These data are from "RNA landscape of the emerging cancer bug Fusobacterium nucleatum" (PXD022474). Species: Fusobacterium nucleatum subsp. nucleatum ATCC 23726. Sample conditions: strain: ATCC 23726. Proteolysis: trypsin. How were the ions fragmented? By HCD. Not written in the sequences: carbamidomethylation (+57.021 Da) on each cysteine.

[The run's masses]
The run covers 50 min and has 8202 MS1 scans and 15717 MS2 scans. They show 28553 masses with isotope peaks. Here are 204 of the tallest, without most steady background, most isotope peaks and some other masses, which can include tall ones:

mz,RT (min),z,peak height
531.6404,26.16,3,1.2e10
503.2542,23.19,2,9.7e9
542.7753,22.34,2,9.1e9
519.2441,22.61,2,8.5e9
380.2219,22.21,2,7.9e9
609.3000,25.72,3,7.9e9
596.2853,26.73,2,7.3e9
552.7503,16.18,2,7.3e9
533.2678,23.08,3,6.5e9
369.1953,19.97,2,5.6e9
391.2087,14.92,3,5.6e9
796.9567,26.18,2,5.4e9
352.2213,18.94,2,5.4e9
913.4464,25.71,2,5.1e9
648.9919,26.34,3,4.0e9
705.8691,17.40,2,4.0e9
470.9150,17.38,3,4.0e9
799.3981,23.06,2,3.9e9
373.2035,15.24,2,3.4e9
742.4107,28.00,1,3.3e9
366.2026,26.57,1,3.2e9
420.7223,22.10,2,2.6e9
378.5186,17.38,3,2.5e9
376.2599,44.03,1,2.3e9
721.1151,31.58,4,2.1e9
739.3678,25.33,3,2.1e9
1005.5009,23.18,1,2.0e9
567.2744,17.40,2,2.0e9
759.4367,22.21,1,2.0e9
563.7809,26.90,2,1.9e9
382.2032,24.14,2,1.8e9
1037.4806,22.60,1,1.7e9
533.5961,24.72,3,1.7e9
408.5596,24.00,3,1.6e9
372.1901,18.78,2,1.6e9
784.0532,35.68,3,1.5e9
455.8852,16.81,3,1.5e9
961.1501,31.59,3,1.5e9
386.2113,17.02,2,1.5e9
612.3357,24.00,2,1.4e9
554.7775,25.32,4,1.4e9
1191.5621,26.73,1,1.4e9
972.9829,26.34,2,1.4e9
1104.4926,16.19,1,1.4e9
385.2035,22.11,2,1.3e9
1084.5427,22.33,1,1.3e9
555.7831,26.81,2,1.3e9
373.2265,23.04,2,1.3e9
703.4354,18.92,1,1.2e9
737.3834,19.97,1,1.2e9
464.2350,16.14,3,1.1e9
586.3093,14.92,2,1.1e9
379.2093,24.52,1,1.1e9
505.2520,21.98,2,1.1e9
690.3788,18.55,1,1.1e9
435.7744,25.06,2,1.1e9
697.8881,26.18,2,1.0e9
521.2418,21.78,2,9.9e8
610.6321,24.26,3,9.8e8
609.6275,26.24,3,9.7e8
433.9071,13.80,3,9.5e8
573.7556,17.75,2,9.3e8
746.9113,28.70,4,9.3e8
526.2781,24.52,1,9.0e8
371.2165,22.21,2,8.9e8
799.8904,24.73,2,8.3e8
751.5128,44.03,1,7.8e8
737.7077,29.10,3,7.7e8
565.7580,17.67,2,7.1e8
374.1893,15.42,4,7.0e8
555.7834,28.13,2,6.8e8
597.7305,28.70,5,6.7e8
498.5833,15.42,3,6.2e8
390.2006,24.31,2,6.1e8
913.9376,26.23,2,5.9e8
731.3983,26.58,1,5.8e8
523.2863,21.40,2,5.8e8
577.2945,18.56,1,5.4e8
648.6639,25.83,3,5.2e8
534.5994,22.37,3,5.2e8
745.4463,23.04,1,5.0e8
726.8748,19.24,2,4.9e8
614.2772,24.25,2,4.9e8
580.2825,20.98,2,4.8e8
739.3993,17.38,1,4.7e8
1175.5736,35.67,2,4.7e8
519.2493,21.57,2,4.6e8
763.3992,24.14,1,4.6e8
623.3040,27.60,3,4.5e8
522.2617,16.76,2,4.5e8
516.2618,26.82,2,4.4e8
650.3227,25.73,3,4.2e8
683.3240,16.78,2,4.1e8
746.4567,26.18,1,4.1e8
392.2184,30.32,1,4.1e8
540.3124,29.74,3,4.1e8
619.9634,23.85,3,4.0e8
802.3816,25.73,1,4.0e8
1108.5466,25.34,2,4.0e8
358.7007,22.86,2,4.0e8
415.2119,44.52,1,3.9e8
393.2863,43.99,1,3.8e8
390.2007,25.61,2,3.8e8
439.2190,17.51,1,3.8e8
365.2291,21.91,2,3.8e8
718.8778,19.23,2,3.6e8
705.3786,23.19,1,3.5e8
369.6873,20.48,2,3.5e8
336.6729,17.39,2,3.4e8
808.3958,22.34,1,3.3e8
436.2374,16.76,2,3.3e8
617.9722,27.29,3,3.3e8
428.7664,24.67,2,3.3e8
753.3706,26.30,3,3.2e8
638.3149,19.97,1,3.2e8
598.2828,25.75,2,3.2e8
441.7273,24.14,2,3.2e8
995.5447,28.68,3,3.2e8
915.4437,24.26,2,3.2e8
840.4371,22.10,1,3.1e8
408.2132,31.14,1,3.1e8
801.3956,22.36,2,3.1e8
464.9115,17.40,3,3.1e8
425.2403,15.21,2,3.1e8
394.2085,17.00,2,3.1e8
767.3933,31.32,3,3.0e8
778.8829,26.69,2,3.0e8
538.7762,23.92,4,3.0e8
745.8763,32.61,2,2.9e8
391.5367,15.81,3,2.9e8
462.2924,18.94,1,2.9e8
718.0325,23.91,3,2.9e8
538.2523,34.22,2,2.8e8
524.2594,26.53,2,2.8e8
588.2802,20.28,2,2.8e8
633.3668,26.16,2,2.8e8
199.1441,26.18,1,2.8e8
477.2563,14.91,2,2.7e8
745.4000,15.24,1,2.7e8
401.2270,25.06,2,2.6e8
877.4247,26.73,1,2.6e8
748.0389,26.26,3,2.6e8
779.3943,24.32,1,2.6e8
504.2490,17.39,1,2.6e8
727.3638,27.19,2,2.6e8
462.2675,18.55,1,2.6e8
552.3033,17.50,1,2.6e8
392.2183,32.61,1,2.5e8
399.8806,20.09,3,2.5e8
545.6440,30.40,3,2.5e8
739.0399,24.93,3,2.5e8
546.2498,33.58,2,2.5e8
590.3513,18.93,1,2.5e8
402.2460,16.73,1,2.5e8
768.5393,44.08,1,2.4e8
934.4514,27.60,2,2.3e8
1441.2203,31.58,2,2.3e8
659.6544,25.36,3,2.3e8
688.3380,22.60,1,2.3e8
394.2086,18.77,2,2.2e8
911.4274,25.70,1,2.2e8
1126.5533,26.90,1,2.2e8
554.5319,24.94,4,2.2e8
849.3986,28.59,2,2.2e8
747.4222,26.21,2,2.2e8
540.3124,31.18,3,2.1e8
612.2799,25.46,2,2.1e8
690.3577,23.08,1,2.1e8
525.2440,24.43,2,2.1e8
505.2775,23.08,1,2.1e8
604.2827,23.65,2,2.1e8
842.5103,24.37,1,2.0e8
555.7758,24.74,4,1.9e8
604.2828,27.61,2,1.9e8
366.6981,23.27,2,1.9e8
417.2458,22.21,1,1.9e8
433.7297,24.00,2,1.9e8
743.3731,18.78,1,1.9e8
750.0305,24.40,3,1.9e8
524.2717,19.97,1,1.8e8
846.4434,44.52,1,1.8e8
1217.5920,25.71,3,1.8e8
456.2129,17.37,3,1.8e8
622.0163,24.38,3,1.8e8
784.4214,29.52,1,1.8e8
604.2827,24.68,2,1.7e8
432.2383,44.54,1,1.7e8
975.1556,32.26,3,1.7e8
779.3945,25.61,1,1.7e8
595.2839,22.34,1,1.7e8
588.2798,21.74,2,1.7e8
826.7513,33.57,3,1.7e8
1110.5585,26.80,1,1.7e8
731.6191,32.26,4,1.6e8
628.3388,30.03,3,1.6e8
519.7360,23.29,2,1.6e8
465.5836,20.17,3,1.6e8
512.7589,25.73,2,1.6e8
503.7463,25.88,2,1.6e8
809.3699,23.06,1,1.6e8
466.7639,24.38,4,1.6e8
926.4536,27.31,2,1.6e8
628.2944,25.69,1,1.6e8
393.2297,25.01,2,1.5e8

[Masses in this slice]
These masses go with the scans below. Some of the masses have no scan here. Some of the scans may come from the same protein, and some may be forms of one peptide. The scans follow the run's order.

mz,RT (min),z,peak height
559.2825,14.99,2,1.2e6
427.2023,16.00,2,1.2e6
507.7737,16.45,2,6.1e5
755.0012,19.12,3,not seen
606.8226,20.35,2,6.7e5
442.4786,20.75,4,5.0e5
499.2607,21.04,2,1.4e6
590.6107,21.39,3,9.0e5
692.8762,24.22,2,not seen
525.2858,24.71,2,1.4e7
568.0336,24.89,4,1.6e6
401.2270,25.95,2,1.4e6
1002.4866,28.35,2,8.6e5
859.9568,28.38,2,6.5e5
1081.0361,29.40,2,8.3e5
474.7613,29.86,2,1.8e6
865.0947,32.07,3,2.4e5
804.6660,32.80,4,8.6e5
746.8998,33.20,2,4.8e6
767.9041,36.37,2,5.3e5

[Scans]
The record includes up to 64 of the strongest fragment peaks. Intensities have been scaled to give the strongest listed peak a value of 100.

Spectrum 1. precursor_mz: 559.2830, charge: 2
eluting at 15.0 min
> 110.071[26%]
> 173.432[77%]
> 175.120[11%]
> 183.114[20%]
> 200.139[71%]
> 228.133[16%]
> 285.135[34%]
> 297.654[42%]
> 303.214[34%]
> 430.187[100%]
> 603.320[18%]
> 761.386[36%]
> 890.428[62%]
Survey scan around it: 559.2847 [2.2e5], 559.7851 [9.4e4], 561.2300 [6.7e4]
Assigned peaks: y1 +R (175.120), y2 +K (303.214), y6 (603.320), y8 +GT (761.386), y9 +E (890.428), b2 +NI (228.133), a2 (200.139)
Top hit: NIEGTAGGDKR
How sure: 0.99
From: Autotransporter beta-domain protein (HMPREF0397_1159, D5RD74)

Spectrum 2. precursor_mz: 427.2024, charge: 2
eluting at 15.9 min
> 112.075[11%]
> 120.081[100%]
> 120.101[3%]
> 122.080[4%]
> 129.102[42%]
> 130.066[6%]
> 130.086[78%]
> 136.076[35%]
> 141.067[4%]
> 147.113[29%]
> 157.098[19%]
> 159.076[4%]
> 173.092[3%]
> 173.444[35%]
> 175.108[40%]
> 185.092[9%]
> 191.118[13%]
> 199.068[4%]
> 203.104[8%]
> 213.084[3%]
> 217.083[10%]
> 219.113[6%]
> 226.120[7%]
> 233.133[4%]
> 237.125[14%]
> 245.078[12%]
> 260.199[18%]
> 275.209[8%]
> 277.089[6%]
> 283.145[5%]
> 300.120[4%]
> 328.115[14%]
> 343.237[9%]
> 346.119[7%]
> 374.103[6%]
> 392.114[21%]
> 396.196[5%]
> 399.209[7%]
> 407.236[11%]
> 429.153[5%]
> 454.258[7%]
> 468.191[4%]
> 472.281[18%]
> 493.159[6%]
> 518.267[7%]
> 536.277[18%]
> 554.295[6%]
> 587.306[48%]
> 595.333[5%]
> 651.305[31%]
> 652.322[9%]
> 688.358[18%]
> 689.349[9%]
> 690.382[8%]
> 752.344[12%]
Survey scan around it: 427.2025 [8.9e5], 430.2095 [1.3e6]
Assigned peaks: y1 +K (147.113), y2 +I (260.199), y3 +M(ox) (407.236), y4 +E (536.277), y5 +D (651.305), y6 +T (752.344), b2 +TT (203.104), y1-H2O (129.102), y1-NH3 (130.086), y3-CH4SO (343.237), y4-CH4SO (472.281), y4-H2O (518.267), y5-CH4SO (587.306), y6-CH4SO (688.358), b2-H2O (185.092), b3-H2O (300.120), a2 (175.108), int. DEM(ox)-H2O (374.103), int. DEM(ox) (392.114), int. TDEM(ox) (493.159)
Top hit: TTDEM(ox)IK
How sure: 0.98
From: Enolase (eno, Q8RI55)

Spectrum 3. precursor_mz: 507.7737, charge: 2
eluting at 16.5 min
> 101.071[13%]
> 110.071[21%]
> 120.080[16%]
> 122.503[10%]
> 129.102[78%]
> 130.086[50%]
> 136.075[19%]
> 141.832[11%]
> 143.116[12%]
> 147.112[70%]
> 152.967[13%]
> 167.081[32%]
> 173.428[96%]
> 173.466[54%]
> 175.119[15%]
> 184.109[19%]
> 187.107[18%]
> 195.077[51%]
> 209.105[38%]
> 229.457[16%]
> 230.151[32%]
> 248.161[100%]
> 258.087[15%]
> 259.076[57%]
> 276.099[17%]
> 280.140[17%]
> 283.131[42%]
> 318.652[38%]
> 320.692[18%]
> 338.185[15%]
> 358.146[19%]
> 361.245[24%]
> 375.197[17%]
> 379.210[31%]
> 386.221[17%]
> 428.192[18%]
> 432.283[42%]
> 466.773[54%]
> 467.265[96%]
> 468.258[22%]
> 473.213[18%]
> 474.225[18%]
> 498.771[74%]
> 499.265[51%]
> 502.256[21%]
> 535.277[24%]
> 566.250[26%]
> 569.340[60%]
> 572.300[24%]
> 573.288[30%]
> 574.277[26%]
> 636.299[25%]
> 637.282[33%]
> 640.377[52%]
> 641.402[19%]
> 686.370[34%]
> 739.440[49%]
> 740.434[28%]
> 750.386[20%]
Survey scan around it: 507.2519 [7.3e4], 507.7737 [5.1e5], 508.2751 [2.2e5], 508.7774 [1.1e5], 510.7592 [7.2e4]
Assigned peaks: y1 +K (147.112), y2 +T (248.161), y3 +L (361.245), y4 +A (432.283), y5 +H (569.340), y6 +A (640.377), y6++ (320.692), y7 +V (739.440), b2 +QM(ox) (276.099), y1-H2O (129.102), y1-NH3 (130.086), y2-H2O (230.151), b2-H2O (258.087), b2-NH3 (259.076), b3-NH3 (358.146), b4-H2O (428.192), b5-H2O++ (283.131), b6-H2O (636.299), b6-NH3 (637.282), b6-H2O++ (318.652), b7-H2O++ (375.197), a1 (101.071), prec-H2O++ (498.771), prec-NH3++ (499.265), int. AH (209.105), int. AHA (280.140), int. VAHA (379.210), Imm-H (110.071)
Top hit: QM(ox)VAHALTK
How sure: 0.99
From: Acyl-CoA dehydrogenase, C-terminal domain protein (acdA, D5REL3)

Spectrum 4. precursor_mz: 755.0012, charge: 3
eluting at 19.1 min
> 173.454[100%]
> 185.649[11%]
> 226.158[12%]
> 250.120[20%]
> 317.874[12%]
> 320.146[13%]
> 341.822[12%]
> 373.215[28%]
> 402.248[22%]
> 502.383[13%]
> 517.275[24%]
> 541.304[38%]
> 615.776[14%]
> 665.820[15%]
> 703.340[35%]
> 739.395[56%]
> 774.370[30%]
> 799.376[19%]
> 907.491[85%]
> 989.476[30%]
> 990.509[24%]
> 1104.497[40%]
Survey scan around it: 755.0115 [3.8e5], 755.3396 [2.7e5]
Assigned peaks: no ion series assigned
Top hit: no reliable match

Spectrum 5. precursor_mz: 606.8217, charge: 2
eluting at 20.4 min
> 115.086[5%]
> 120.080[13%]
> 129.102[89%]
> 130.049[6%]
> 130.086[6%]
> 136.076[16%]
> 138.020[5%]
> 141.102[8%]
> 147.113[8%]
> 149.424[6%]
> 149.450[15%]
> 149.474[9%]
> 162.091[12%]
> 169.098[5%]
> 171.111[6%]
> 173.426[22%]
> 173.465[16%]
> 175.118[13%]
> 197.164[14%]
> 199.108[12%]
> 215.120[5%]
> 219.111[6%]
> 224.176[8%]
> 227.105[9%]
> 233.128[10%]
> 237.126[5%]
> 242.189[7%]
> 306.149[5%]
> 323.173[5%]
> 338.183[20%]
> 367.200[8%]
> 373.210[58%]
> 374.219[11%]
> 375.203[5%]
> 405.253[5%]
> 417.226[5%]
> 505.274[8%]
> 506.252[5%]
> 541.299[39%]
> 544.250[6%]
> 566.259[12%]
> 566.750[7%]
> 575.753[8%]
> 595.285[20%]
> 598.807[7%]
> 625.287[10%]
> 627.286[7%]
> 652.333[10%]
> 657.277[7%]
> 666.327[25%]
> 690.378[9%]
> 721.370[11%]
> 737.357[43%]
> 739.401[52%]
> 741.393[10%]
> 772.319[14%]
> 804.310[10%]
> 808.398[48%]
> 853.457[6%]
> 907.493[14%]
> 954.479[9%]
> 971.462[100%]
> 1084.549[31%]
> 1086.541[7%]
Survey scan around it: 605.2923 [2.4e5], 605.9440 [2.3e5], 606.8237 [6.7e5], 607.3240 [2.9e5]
Assigned peaks: y1 +R (175.118), y6 (808.398), y7 +Y (971.462), y8 +L (1084.549), b2 +KL (242.189), b3 +Y (405.253), b2-H2O (224.176), Imm-Y (136.076)
Top hit: KLYIYENNR
How sure: 0.60
Alternative assignments: another sequence or form (0.40)
From: Sulfatase-modifying factor enzyme-like domain-containing protein (EII28_06320, A0A3P1VU34), if the peptide is right

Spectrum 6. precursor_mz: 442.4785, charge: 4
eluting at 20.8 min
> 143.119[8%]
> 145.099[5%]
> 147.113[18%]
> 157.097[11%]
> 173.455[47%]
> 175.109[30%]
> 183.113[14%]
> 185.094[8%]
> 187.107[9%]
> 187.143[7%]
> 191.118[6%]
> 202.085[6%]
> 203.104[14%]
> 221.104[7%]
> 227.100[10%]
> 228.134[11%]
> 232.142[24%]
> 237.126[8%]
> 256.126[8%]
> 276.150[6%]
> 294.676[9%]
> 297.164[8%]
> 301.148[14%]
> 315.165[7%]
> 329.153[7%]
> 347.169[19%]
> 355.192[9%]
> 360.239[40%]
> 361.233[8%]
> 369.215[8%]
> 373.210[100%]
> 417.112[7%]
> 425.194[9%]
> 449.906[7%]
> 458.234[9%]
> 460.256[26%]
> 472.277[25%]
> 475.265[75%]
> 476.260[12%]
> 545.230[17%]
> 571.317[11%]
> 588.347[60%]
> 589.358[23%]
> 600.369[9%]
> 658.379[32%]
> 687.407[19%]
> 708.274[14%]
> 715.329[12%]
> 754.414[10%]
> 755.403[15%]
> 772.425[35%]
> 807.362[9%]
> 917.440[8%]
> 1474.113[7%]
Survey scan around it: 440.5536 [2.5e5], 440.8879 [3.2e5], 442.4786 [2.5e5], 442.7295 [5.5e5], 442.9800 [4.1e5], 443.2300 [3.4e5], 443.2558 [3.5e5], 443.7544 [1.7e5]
Assigned peaks: y1 +K (147.113), y3 +GR (360.239), y4 +N(deam) (475.265), y5 +L (588.347), y5++ (294.676), y6 +V (687.407), b2 +TT (203.104), b4 +AV (373.210), y4-NH3 (458.234), y5-NH3 (571.317), b2-H2O (185.094), b3-H2O (256.126), b4-H2O (355.192), a2 (175.109)
Top hit: TTAVKDGDEYVLN(deam)GRK
How sure: 0.90
From: Acyl-CoA dehydrogenase, C-terminal domain protein (acdA, D5REL3)

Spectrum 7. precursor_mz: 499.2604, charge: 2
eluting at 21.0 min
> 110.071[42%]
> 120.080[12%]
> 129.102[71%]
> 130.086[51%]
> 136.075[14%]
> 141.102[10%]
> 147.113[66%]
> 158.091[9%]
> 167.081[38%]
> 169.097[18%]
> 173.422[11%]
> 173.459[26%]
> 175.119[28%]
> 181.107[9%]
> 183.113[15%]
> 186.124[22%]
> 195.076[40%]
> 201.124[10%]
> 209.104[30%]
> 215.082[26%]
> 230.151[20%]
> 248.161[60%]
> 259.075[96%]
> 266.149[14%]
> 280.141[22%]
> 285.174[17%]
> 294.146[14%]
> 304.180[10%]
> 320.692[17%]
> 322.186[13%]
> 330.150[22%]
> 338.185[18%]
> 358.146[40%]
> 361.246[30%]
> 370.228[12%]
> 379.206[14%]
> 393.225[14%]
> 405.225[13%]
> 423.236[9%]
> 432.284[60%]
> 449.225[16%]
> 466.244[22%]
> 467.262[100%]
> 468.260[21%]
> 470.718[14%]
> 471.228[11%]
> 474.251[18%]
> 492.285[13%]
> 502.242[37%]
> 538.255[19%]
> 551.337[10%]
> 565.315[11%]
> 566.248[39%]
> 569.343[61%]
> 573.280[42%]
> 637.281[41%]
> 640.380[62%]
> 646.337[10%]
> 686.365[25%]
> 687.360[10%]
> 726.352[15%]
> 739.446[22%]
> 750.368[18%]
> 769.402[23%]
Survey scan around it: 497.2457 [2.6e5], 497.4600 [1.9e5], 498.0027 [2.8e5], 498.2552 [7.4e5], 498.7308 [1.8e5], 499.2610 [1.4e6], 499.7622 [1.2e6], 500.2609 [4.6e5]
Compared with scan 3, the neutral mass is about 17.03 Da lighter. Recurring here: that scan's y1, y2, y3, y4, y5, y6, y6++ and y7. Shifted by that mass: that scan's b2 to 259.075.
Assigned peaks: y1 +K (147.113), y2 +T (248.161), y3 +L (361.246), y4 +A (432.284), y5 +H (569.343), y5++ (285.174), y6 +A (640.380), y6++ (320.692), y7 +V (739.446), y7++ (370.228), b2 +(pyro)-QM(ox) (259.075), b3 +V (358.146), b5 +AH (566.248), b6 +A (637.281), b7 +L (750.368), y1-H2O (129.102), y1-NH3 (130.086), y2-H2O (230.151), y5-H2O (551.337), b2-CH4SO (195.076), b3-CH4SO (294.146), b5-CH4SO (502.242), b6-CH4SO (573.280), b7-CH4SO (686.365), a3 (330.150), prec-CH4SO++ (467.262), int. AH-CO (181.107), int. AH (209.104), int. AHA (280.141), int. HAL (322.186), int. AHAL (393.225), int. HALT (423.236), Imm-H (110.071)
Top hit: (pyro)-QM(ox)VAHALTK
How sure: 0.99
From: Acyl-CoA dehydrogenase, C-terminal domain protein (acdA, D5REL3)

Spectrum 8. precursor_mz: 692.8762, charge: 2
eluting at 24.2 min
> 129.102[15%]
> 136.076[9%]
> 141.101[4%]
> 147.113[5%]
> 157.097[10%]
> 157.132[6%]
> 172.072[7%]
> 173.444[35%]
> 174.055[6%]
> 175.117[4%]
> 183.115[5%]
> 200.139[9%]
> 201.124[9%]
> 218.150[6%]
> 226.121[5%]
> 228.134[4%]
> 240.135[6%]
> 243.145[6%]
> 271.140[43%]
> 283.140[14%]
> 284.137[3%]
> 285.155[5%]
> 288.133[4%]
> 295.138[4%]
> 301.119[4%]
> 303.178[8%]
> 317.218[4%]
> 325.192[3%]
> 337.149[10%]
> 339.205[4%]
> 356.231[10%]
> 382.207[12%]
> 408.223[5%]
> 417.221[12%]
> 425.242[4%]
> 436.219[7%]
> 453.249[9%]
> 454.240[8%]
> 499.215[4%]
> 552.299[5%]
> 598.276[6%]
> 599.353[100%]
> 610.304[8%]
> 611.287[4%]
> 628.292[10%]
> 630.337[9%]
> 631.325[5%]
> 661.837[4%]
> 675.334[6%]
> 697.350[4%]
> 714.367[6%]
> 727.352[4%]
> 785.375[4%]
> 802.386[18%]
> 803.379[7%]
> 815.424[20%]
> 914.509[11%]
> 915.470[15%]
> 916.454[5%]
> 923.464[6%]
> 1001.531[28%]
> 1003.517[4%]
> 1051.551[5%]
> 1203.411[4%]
Assigned peaks: y1 +K (147.113), y2 +A (218.150), y3 +V (317.218), y6 +PGQ (599.353), y7 +D (714.367), y8 +T (815.424), y8++ (408.223), y9 +V (914.509), y10 +S (1001.531), b2 +VG (157.097), b3 +N (271.140), y2-H2O (200.139), y2-NH3 (201.124), y7-NH3 (697.350), b5-H2O (453.249), a2 (129.102), a3 (243.145), int. GN (172.072), int. NL (228.134), int. PGQ (283.140), int. GNL (285.155), int. PGQV (382.207)
Top hit: VGNLSVTDPGQVAK
How sure: 0.99
From: Autotransporter beta-domain protein (HMPREF0397_1159, D5RD74)

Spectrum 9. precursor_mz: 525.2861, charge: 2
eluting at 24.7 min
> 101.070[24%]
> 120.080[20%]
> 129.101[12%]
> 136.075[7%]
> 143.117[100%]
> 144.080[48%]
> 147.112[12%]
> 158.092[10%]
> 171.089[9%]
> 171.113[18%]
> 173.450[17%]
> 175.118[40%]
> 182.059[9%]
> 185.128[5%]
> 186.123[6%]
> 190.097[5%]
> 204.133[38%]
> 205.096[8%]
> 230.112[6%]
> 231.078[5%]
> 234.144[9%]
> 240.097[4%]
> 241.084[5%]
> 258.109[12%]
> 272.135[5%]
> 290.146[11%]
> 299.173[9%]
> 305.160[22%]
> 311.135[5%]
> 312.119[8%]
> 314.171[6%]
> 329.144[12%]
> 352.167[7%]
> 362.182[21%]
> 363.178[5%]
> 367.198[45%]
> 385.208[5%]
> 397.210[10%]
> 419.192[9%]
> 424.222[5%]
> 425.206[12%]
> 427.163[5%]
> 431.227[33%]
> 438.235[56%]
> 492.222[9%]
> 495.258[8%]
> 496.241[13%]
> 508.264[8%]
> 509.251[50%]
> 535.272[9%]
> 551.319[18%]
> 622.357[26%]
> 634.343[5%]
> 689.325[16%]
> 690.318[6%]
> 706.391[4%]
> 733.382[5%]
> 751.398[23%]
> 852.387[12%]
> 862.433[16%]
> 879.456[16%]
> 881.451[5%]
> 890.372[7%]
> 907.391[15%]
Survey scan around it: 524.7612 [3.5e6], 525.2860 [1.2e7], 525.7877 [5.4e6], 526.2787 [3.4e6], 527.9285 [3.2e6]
Assigned peaks: y1 +K (147.112), y2 +G (204.133), y3 +Y (367.198), y4 +A (438.235), y5 +I (551.319), y6 +A (622.357), y7 +E (751.398), y8 +Q (879.456), b2 +GI (171.113), b3 +Q (299.173), y1-H2O (129.101), y2-H2O (186.123), y7-H2O (733.382), y8-NH3 (862.433), y8-H2O++ (431.227), a2 (143.117), int. AI (185.128), int. QE-CO (230.112), int. QE-H2O (240.097), int. QE (258.109), int. QEA-H2O (311.135), int. EAI (314.171), int. QEA (329.144), int. EAIA (385.208), Imm-Q (101.070), Imm-Y (136.075)
Top hit: GIQEAIAYGK
How sure: 0.99
From: Acyl-CoA dehydrogenase, C-terminal domain protein (acdA, D5REL3)

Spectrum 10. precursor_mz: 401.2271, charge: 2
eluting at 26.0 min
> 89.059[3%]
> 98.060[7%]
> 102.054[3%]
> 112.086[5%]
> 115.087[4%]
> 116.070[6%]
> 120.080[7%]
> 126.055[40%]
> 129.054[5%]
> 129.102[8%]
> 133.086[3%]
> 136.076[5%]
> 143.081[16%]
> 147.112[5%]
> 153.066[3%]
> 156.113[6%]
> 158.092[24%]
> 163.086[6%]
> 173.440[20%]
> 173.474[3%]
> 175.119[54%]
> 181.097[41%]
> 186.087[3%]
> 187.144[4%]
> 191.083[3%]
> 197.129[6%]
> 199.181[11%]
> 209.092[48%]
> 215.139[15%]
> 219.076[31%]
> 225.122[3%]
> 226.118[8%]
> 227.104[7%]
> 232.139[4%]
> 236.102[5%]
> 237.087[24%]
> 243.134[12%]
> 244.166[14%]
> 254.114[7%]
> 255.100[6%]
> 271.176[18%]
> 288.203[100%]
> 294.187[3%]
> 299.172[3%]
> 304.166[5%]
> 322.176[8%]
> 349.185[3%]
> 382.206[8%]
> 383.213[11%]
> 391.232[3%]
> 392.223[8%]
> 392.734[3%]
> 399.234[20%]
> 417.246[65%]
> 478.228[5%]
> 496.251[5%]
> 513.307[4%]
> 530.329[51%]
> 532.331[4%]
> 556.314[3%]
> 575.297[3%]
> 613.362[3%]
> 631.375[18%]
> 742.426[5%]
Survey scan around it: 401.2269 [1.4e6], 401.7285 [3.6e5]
Assigned peaks: no ion series assigned
Top hit: no peptide assigned

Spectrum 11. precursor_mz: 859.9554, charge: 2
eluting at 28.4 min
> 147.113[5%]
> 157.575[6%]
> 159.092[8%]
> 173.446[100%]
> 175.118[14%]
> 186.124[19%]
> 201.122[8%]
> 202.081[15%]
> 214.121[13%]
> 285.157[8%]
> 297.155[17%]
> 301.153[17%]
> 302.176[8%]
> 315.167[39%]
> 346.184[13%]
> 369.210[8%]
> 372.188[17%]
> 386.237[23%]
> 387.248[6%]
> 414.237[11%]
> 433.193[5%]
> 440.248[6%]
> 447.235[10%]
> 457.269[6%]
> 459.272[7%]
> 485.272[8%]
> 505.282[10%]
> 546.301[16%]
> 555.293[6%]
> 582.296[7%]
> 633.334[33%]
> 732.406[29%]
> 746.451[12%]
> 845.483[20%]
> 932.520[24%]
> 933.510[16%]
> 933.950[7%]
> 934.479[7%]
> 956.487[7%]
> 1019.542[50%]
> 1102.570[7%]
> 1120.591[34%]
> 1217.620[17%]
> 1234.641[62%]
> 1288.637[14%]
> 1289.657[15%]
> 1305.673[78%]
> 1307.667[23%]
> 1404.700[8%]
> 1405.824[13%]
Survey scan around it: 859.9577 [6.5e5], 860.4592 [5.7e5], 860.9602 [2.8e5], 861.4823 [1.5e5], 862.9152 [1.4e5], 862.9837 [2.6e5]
Assigned peaks: y1 +R (175.118), y3 +GN (346.184), y4 +L (459.272), y5 +S (546.301), y6 +S (633.334), y7 +V (732.406), y8 +I (845.483), y9 +S (932.520), y10 +S (1019.542), y11 +T (1120.591), y12 +N (1234.641), y13 +A (1305.673), b2 +LS (201.122), b3 +N (315.167), b4 +V (414.237), b5 +A (485.272), y11-H2O (1102.570), y12-NH3 (1217.620), y13-NH3 (1288.637), b3-H2O (297.155), b6-NH3 (582.296), a4 (386.237), int. NV-CO (186.124), int. SN (202.081), int. NV (214.121), int. NVA (285.157), int. SNV (301.153), int. SNVA (372.188)
Top hit: LSNVANTSSIVSSLGNR
How sure: 0.99
From: Autotransporter beta-domain protein (HMPREF0397_1159, D5RD74)

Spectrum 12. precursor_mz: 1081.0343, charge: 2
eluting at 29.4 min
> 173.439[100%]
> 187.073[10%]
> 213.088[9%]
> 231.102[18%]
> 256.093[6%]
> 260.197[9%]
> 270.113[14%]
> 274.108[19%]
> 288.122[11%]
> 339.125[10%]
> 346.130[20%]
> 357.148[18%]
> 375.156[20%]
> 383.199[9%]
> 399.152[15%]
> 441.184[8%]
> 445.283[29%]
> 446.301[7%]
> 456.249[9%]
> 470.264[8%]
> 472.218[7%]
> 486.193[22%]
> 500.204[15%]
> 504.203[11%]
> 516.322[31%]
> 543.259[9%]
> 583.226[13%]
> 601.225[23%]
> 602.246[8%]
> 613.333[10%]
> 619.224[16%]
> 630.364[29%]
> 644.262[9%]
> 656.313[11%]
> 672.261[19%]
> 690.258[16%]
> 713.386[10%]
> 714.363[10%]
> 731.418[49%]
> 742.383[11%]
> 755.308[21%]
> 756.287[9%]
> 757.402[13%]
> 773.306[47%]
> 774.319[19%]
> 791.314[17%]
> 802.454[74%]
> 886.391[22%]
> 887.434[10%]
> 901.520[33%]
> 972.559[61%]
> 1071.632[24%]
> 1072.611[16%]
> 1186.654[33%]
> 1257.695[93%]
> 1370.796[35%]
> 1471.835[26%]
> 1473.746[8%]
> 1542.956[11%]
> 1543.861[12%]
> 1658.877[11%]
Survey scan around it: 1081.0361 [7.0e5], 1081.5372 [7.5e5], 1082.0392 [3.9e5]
Assigned peaks: y2 +IK (260.197), y4 +GQ (445.283), y5 +A (516.322), y6 +N (630.364), y7 +T (731.418), y8 +A (802.454), y9 +V (901.520), y10 +A (972.559), y11 +V (1071.632), y12 +D (1186.654), y13 +A (1257.695), y14 +I (1370.796), y15 +T (1471.835), b3 +SGE (274.108), b4 +T (375.156), b5 +E (504.203), b6 +D (619.224), b7 +A (690.258), b8 +T (791.314), y6-NH3 (613.333), b3-H2O (256.093), b4-H2O (357.148), b5-H2O (486.193), b6-H2O (601.225), b7-H2O (672.261), b8-H2O (773.306), b9-H2O (886.391), int. GE (187.073), int. ET-H2O (213.088), int. ET (231.102), int. GET-H2O (270.113), int. GET (288.122), int. TED (346.130)
Top hit: SGETEDATIADVAVATNAGQIK
How sure: 0.99
From: Enolase (eno, Q8RI55)

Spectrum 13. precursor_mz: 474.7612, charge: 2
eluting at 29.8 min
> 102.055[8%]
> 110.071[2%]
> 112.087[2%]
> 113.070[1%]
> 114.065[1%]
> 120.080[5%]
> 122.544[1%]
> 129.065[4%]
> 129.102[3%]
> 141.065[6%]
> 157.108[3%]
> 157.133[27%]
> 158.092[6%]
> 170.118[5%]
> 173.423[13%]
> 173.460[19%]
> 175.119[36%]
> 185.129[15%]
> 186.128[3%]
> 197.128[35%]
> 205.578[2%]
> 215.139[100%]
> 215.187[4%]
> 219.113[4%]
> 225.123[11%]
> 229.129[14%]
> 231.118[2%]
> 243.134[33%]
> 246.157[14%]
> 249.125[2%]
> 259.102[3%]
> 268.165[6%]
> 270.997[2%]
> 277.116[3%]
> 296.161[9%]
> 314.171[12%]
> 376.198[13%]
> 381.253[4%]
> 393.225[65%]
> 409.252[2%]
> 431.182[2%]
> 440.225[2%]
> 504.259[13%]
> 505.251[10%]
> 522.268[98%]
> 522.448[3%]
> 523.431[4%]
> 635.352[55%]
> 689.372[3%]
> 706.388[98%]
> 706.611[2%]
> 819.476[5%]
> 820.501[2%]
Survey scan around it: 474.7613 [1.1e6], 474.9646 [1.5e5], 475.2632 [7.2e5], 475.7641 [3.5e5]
Assigned peaks: y1 +R (175.119), y2 +A (246.157), y3 +F (393.225), y4 +E (522.268), y5 +L (635.352), y6 +A (706.388), y7 +L (819.476), b2 +EL (243.134), b3 +A (314.171), y1-H2O (157.108), y1-NH3 (158.092), y2-NH3 (229.129), y3-NH3 (376.198), y4-H2O (504.259), b2-H2O (225.123), b3-H2O (296.161), a1 (102.055), a2 (215.139), int. LA-CO (157.133), int. LA (185.129), int. FA (219.113), int. EF-CO (249.125), int. EF (277.116), Imm-R-NH3 (112.087), Imm-F (120.080)
Top hit: ELALEFAR
How sure: 0.99
From: Fructose-1,6-bisphosphatase (glpX, D5RCD7)

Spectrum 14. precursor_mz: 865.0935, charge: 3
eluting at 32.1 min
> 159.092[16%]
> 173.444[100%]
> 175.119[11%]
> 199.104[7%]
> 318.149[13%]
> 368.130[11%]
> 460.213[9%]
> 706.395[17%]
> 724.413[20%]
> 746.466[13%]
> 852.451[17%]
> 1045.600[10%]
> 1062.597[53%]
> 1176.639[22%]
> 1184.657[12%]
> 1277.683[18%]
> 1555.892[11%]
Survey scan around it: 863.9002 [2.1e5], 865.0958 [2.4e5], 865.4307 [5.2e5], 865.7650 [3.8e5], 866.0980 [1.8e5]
Assigned peaks: y1 +R (175.119), y6 (724.413), y9 +PIQ (1062.597), y10 +N (1176.639), y11 +T (1277.683), b3 +IGM(ox) (318.149), y6-H2O (706.395)
Top hit: IGM(ox)YVDTSGVNYTNPIQGLEHLR
How sure: 0.90
From: Autotransporter beta-domain protein (HMPREF0397_1159, D5RD74)

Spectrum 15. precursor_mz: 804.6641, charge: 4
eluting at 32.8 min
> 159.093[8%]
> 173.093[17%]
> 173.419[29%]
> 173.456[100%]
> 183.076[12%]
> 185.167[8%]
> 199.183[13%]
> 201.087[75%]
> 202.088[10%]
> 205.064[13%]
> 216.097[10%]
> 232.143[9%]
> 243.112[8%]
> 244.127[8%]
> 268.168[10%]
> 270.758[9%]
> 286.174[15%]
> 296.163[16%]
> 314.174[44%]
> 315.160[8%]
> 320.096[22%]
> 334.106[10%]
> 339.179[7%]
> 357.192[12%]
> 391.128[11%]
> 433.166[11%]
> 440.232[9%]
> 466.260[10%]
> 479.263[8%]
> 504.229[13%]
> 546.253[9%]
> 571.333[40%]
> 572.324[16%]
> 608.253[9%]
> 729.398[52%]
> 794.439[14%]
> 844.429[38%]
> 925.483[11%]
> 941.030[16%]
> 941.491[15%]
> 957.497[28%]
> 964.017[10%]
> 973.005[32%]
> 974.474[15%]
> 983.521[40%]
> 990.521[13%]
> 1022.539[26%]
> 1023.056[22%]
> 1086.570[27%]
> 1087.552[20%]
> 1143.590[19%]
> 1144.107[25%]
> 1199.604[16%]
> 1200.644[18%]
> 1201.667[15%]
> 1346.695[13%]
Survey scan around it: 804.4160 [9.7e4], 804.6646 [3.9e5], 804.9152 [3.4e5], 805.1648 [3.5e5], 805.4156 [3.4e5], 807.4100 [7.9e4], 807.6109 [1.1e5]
Assigned peaks: y2 +GR (232.143), y5 +PNK (571.333), y5++ (286.174), y7 +GT (729.398), y8 +D (844.429), y9 +L (957.497), y9++ (479.263), y10 +E (1086.570), y12 +M(ox)L (1346.695), y14++ +KI (794.439), y17++ +EID (973.005), y18++ +V (1022.539), y20++ +NQ (1143.590), b2 +EA (201.087), b3 +L (314.174), y17-H2O++ (964.017), b2-H2O (183.076), b3-H2O (296.163), b5-H2O (466.260), a2 (173.093), int. GM(ox) (205.064), int. M(ox)DA (334.106), int. GM(ox)DA (391.128), b2 isotope (202.088)
Top hit: EALLGM(ox)DALNQVEIDKIM(ox)LELDGTPNKGR
How sure: 0.90
From: a variant or close relative of Enolase (eno, Q8RI55)

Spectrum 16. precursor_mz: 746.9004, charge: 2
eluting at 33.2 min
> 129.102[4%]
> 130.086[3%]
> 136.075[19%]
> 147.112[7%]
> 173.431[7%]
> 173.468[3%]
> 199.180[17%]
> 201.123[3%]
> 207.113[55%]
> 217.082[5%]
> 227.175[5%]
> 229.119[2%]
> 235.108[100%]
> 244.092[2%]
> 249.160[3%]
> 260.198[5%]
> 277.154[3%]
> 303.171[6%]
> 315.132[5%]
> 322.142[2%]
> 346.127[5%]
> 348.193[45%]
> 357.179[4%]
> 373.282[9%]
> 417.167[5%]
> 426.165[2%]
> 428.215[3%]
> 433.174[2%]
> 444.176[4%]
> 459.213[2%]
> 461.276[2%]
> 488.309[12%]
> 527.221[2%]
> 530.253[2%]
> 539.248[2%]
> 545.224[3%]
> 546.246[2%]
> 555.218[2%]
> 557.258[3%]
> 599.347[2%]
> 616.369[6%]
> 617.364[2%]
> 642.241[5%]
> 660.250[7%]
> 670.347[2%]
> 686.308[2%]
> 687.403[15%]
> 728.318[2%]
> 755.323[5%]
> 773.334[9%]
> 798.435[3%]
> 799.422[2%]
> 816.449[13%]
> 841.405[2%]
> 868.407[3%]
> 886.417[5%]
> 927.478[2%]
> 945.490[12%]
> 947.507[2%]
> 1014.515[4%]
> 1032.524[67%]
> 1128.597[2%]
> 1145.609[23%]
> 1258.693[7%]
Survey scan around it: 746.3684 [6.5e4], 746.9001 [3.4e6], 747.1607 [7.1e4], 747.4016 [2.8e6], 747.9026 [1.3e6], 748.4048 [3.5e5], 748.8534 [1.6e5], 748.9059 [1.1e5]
Assigned peaks: y1 +K (147.112), y2 +L (260.198), y3 +L (373.282), y4 +D (488.309), y5 +Q (616.369), y6 +A (687.403), y7 +E (816.449), y8 +E (945.490), y9 +S (1032.524), y10 +I (1145.609), y11 +L (1258.693), b2 +AY (235.108), b3 +L (348.193), b4 +I (461.276), y1-H2O (129.102), y1-NH3 (130.086), y5-NH3 (599.347), y7-H2O (798.435), y7-NH3 (799.422), y8-H2O (927.478), y9-H2O (1014.515), a2 (207.113), int. LI-CO (199.180), int. IS (201.123), int. SE (217.082), int. LI (227.175), int. DL (229.119), int. QD (244.092), int. YL-CO (249.160), int. YL (277.154), int. AQD (315.132), int. SEE (346.127), int. QDL (357.179), int. AQDL (428.215), int. EAQD (444.176), int. ISEE (459.213), Imm-Y (136.075)
Top hit: AYLISEEAQDLLK
How sure: 0.99
From: Acyl-CoA dehydrogenase, C-terminal domain protein (acdA, D5REL3)

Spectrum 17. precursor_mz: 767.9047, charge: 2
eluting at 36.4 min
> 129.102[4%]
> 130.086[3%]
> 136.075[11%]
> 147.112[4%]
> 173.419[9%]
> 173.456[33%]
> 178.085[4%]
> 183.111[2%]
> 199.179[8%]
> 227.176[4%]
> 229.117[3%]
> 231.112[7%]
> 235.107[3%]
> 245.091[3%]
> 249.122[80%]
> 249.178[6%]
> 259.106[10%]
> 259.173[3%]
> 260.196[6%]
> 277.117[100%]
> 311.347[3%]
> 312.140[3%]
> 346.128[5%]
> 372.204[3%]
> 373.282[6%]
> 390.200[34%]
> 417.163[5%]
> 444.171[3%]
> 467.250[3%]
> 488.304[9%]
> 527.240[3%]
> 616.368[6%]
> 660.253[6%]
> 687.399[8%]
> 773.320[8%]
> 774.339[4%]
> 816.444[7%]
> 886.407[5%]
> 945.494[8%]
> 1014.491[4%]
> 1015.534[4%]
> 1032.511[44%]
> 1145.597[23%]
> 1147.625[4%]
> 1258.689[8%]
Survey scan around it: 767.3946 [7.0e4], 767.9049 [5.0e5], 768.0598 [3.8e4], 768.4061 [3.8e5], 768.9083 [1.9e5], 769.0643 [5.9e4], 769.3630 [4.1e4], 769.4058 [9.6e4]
Relative to scan 16, this peptide measures about 42.01 Da heavier. The peaks in common include scan 16's y4, y5, y6, y7, y8, y9, y10 and y11. Shifted by that mass: scan 16's b2 to 277.117, b3 to 390.200.
Assigned peaks: y1 +K (147.112), y2 +L (260.196), y3 +L (373.282), y4 +D (488.304), y5 +Q (616.368), y6 +A (687.399), y7 +E (816.444), y8 +E (945.494), y9 +S (1032.511), y10 +I (1145.597), y11 +L (1258.689), b2 +(ac)-AY (277.117), b3 +L (390.200), y1-H2O (129.102), y1-NH3 (130.086), y9-H2O (1014.491), b2-H2O (259.106), a2 (249.122), int. LI-CO (199.179), int. LI (227.176), int. DL (229.117), int. SEEA (417.163), int. EAQD (444.171), Imm-Y (136.075)
Top hit: (ac)-AYLISEEAQDLLK
How sure: 0.99
From: Acyl-CoA dehydrogenase, C-terminal domain protein (acdA, D5REL3)

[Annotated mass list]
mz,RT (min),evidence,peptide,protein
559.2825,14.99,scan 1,NIEGTAGGDKR,Autotransporter beta-domain protein (D5RD74)
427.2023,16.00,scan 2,TTDEM(ox)IK,eno
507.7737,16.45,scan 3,QM(ox)VAHALTK,acdA
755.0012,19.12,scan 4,unlabelled,-
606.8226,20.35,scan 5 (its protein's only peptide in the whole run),KLYIYENNR (uncertain),"Sulfatase-modifying factor enzyme-like domain-containing protein (A0A3P1VU34), if the peptide is right (rests on one peptide)"
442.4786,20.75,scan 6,TTAVKDGDEYVLN(deam)GRK,acdA
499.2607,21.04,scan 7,(pyro)-QM(ox)VAHALTK,acdA
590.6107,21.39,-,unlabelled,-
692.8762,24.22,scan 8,VGNLSVTDPGQVAK,Autotransporter beta-domain protein (D5RD74)
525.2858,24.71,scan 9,GIQEAIAYGK,acdA
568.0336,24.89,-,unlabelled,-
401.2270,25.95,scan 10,unlabelled,-
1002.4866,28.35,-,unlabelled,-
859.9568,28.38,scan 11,LSNVANTSSIVSSLGNR,Autotransporter beta-domain protein (D5RD74)
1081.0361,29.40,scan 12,SGETEDATIADVAVATNAGQIK,eno
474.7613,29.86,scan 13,ELALEFAR,glpX
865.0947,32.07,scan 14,IGM(ox)YVDTSGVNYTNPIQGLEHLR,Autotransporter beta-domain protein (D5RD74)
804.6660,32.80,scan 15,EALLGM(ox)DALNQVEIDKIM(ox)LELDGTPNKGR,a variant or close relative of eno
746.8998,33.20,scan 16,AYLISEEAQDLLK,acdA
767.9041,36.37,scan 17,(ac)-AYLISEEAQDLLK,acdA

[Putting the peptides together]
- Scans 1, 8, 11 and 14: 4 peptides of Autotransporter beta-domain protein (HMPREF0397_1159, D5RD74). These scans cover residues 897-913, 1792-1802, 1838-1851 and 1868-1890 of its 2336 residues.
- Scans 2, 12 and 15: 3 peptides of Enolase (eno, Q8RI55) or of its close relatives.
- Scans 3, 6, 7, 9, 16 and 17: 4 peptides of Acyl-CoA dehydrogenase, C-terminal domain protein (acdA, D5REL3). These scans cover residues 2-14, 137-152, 255-264 and 295-303 of its 378 residues.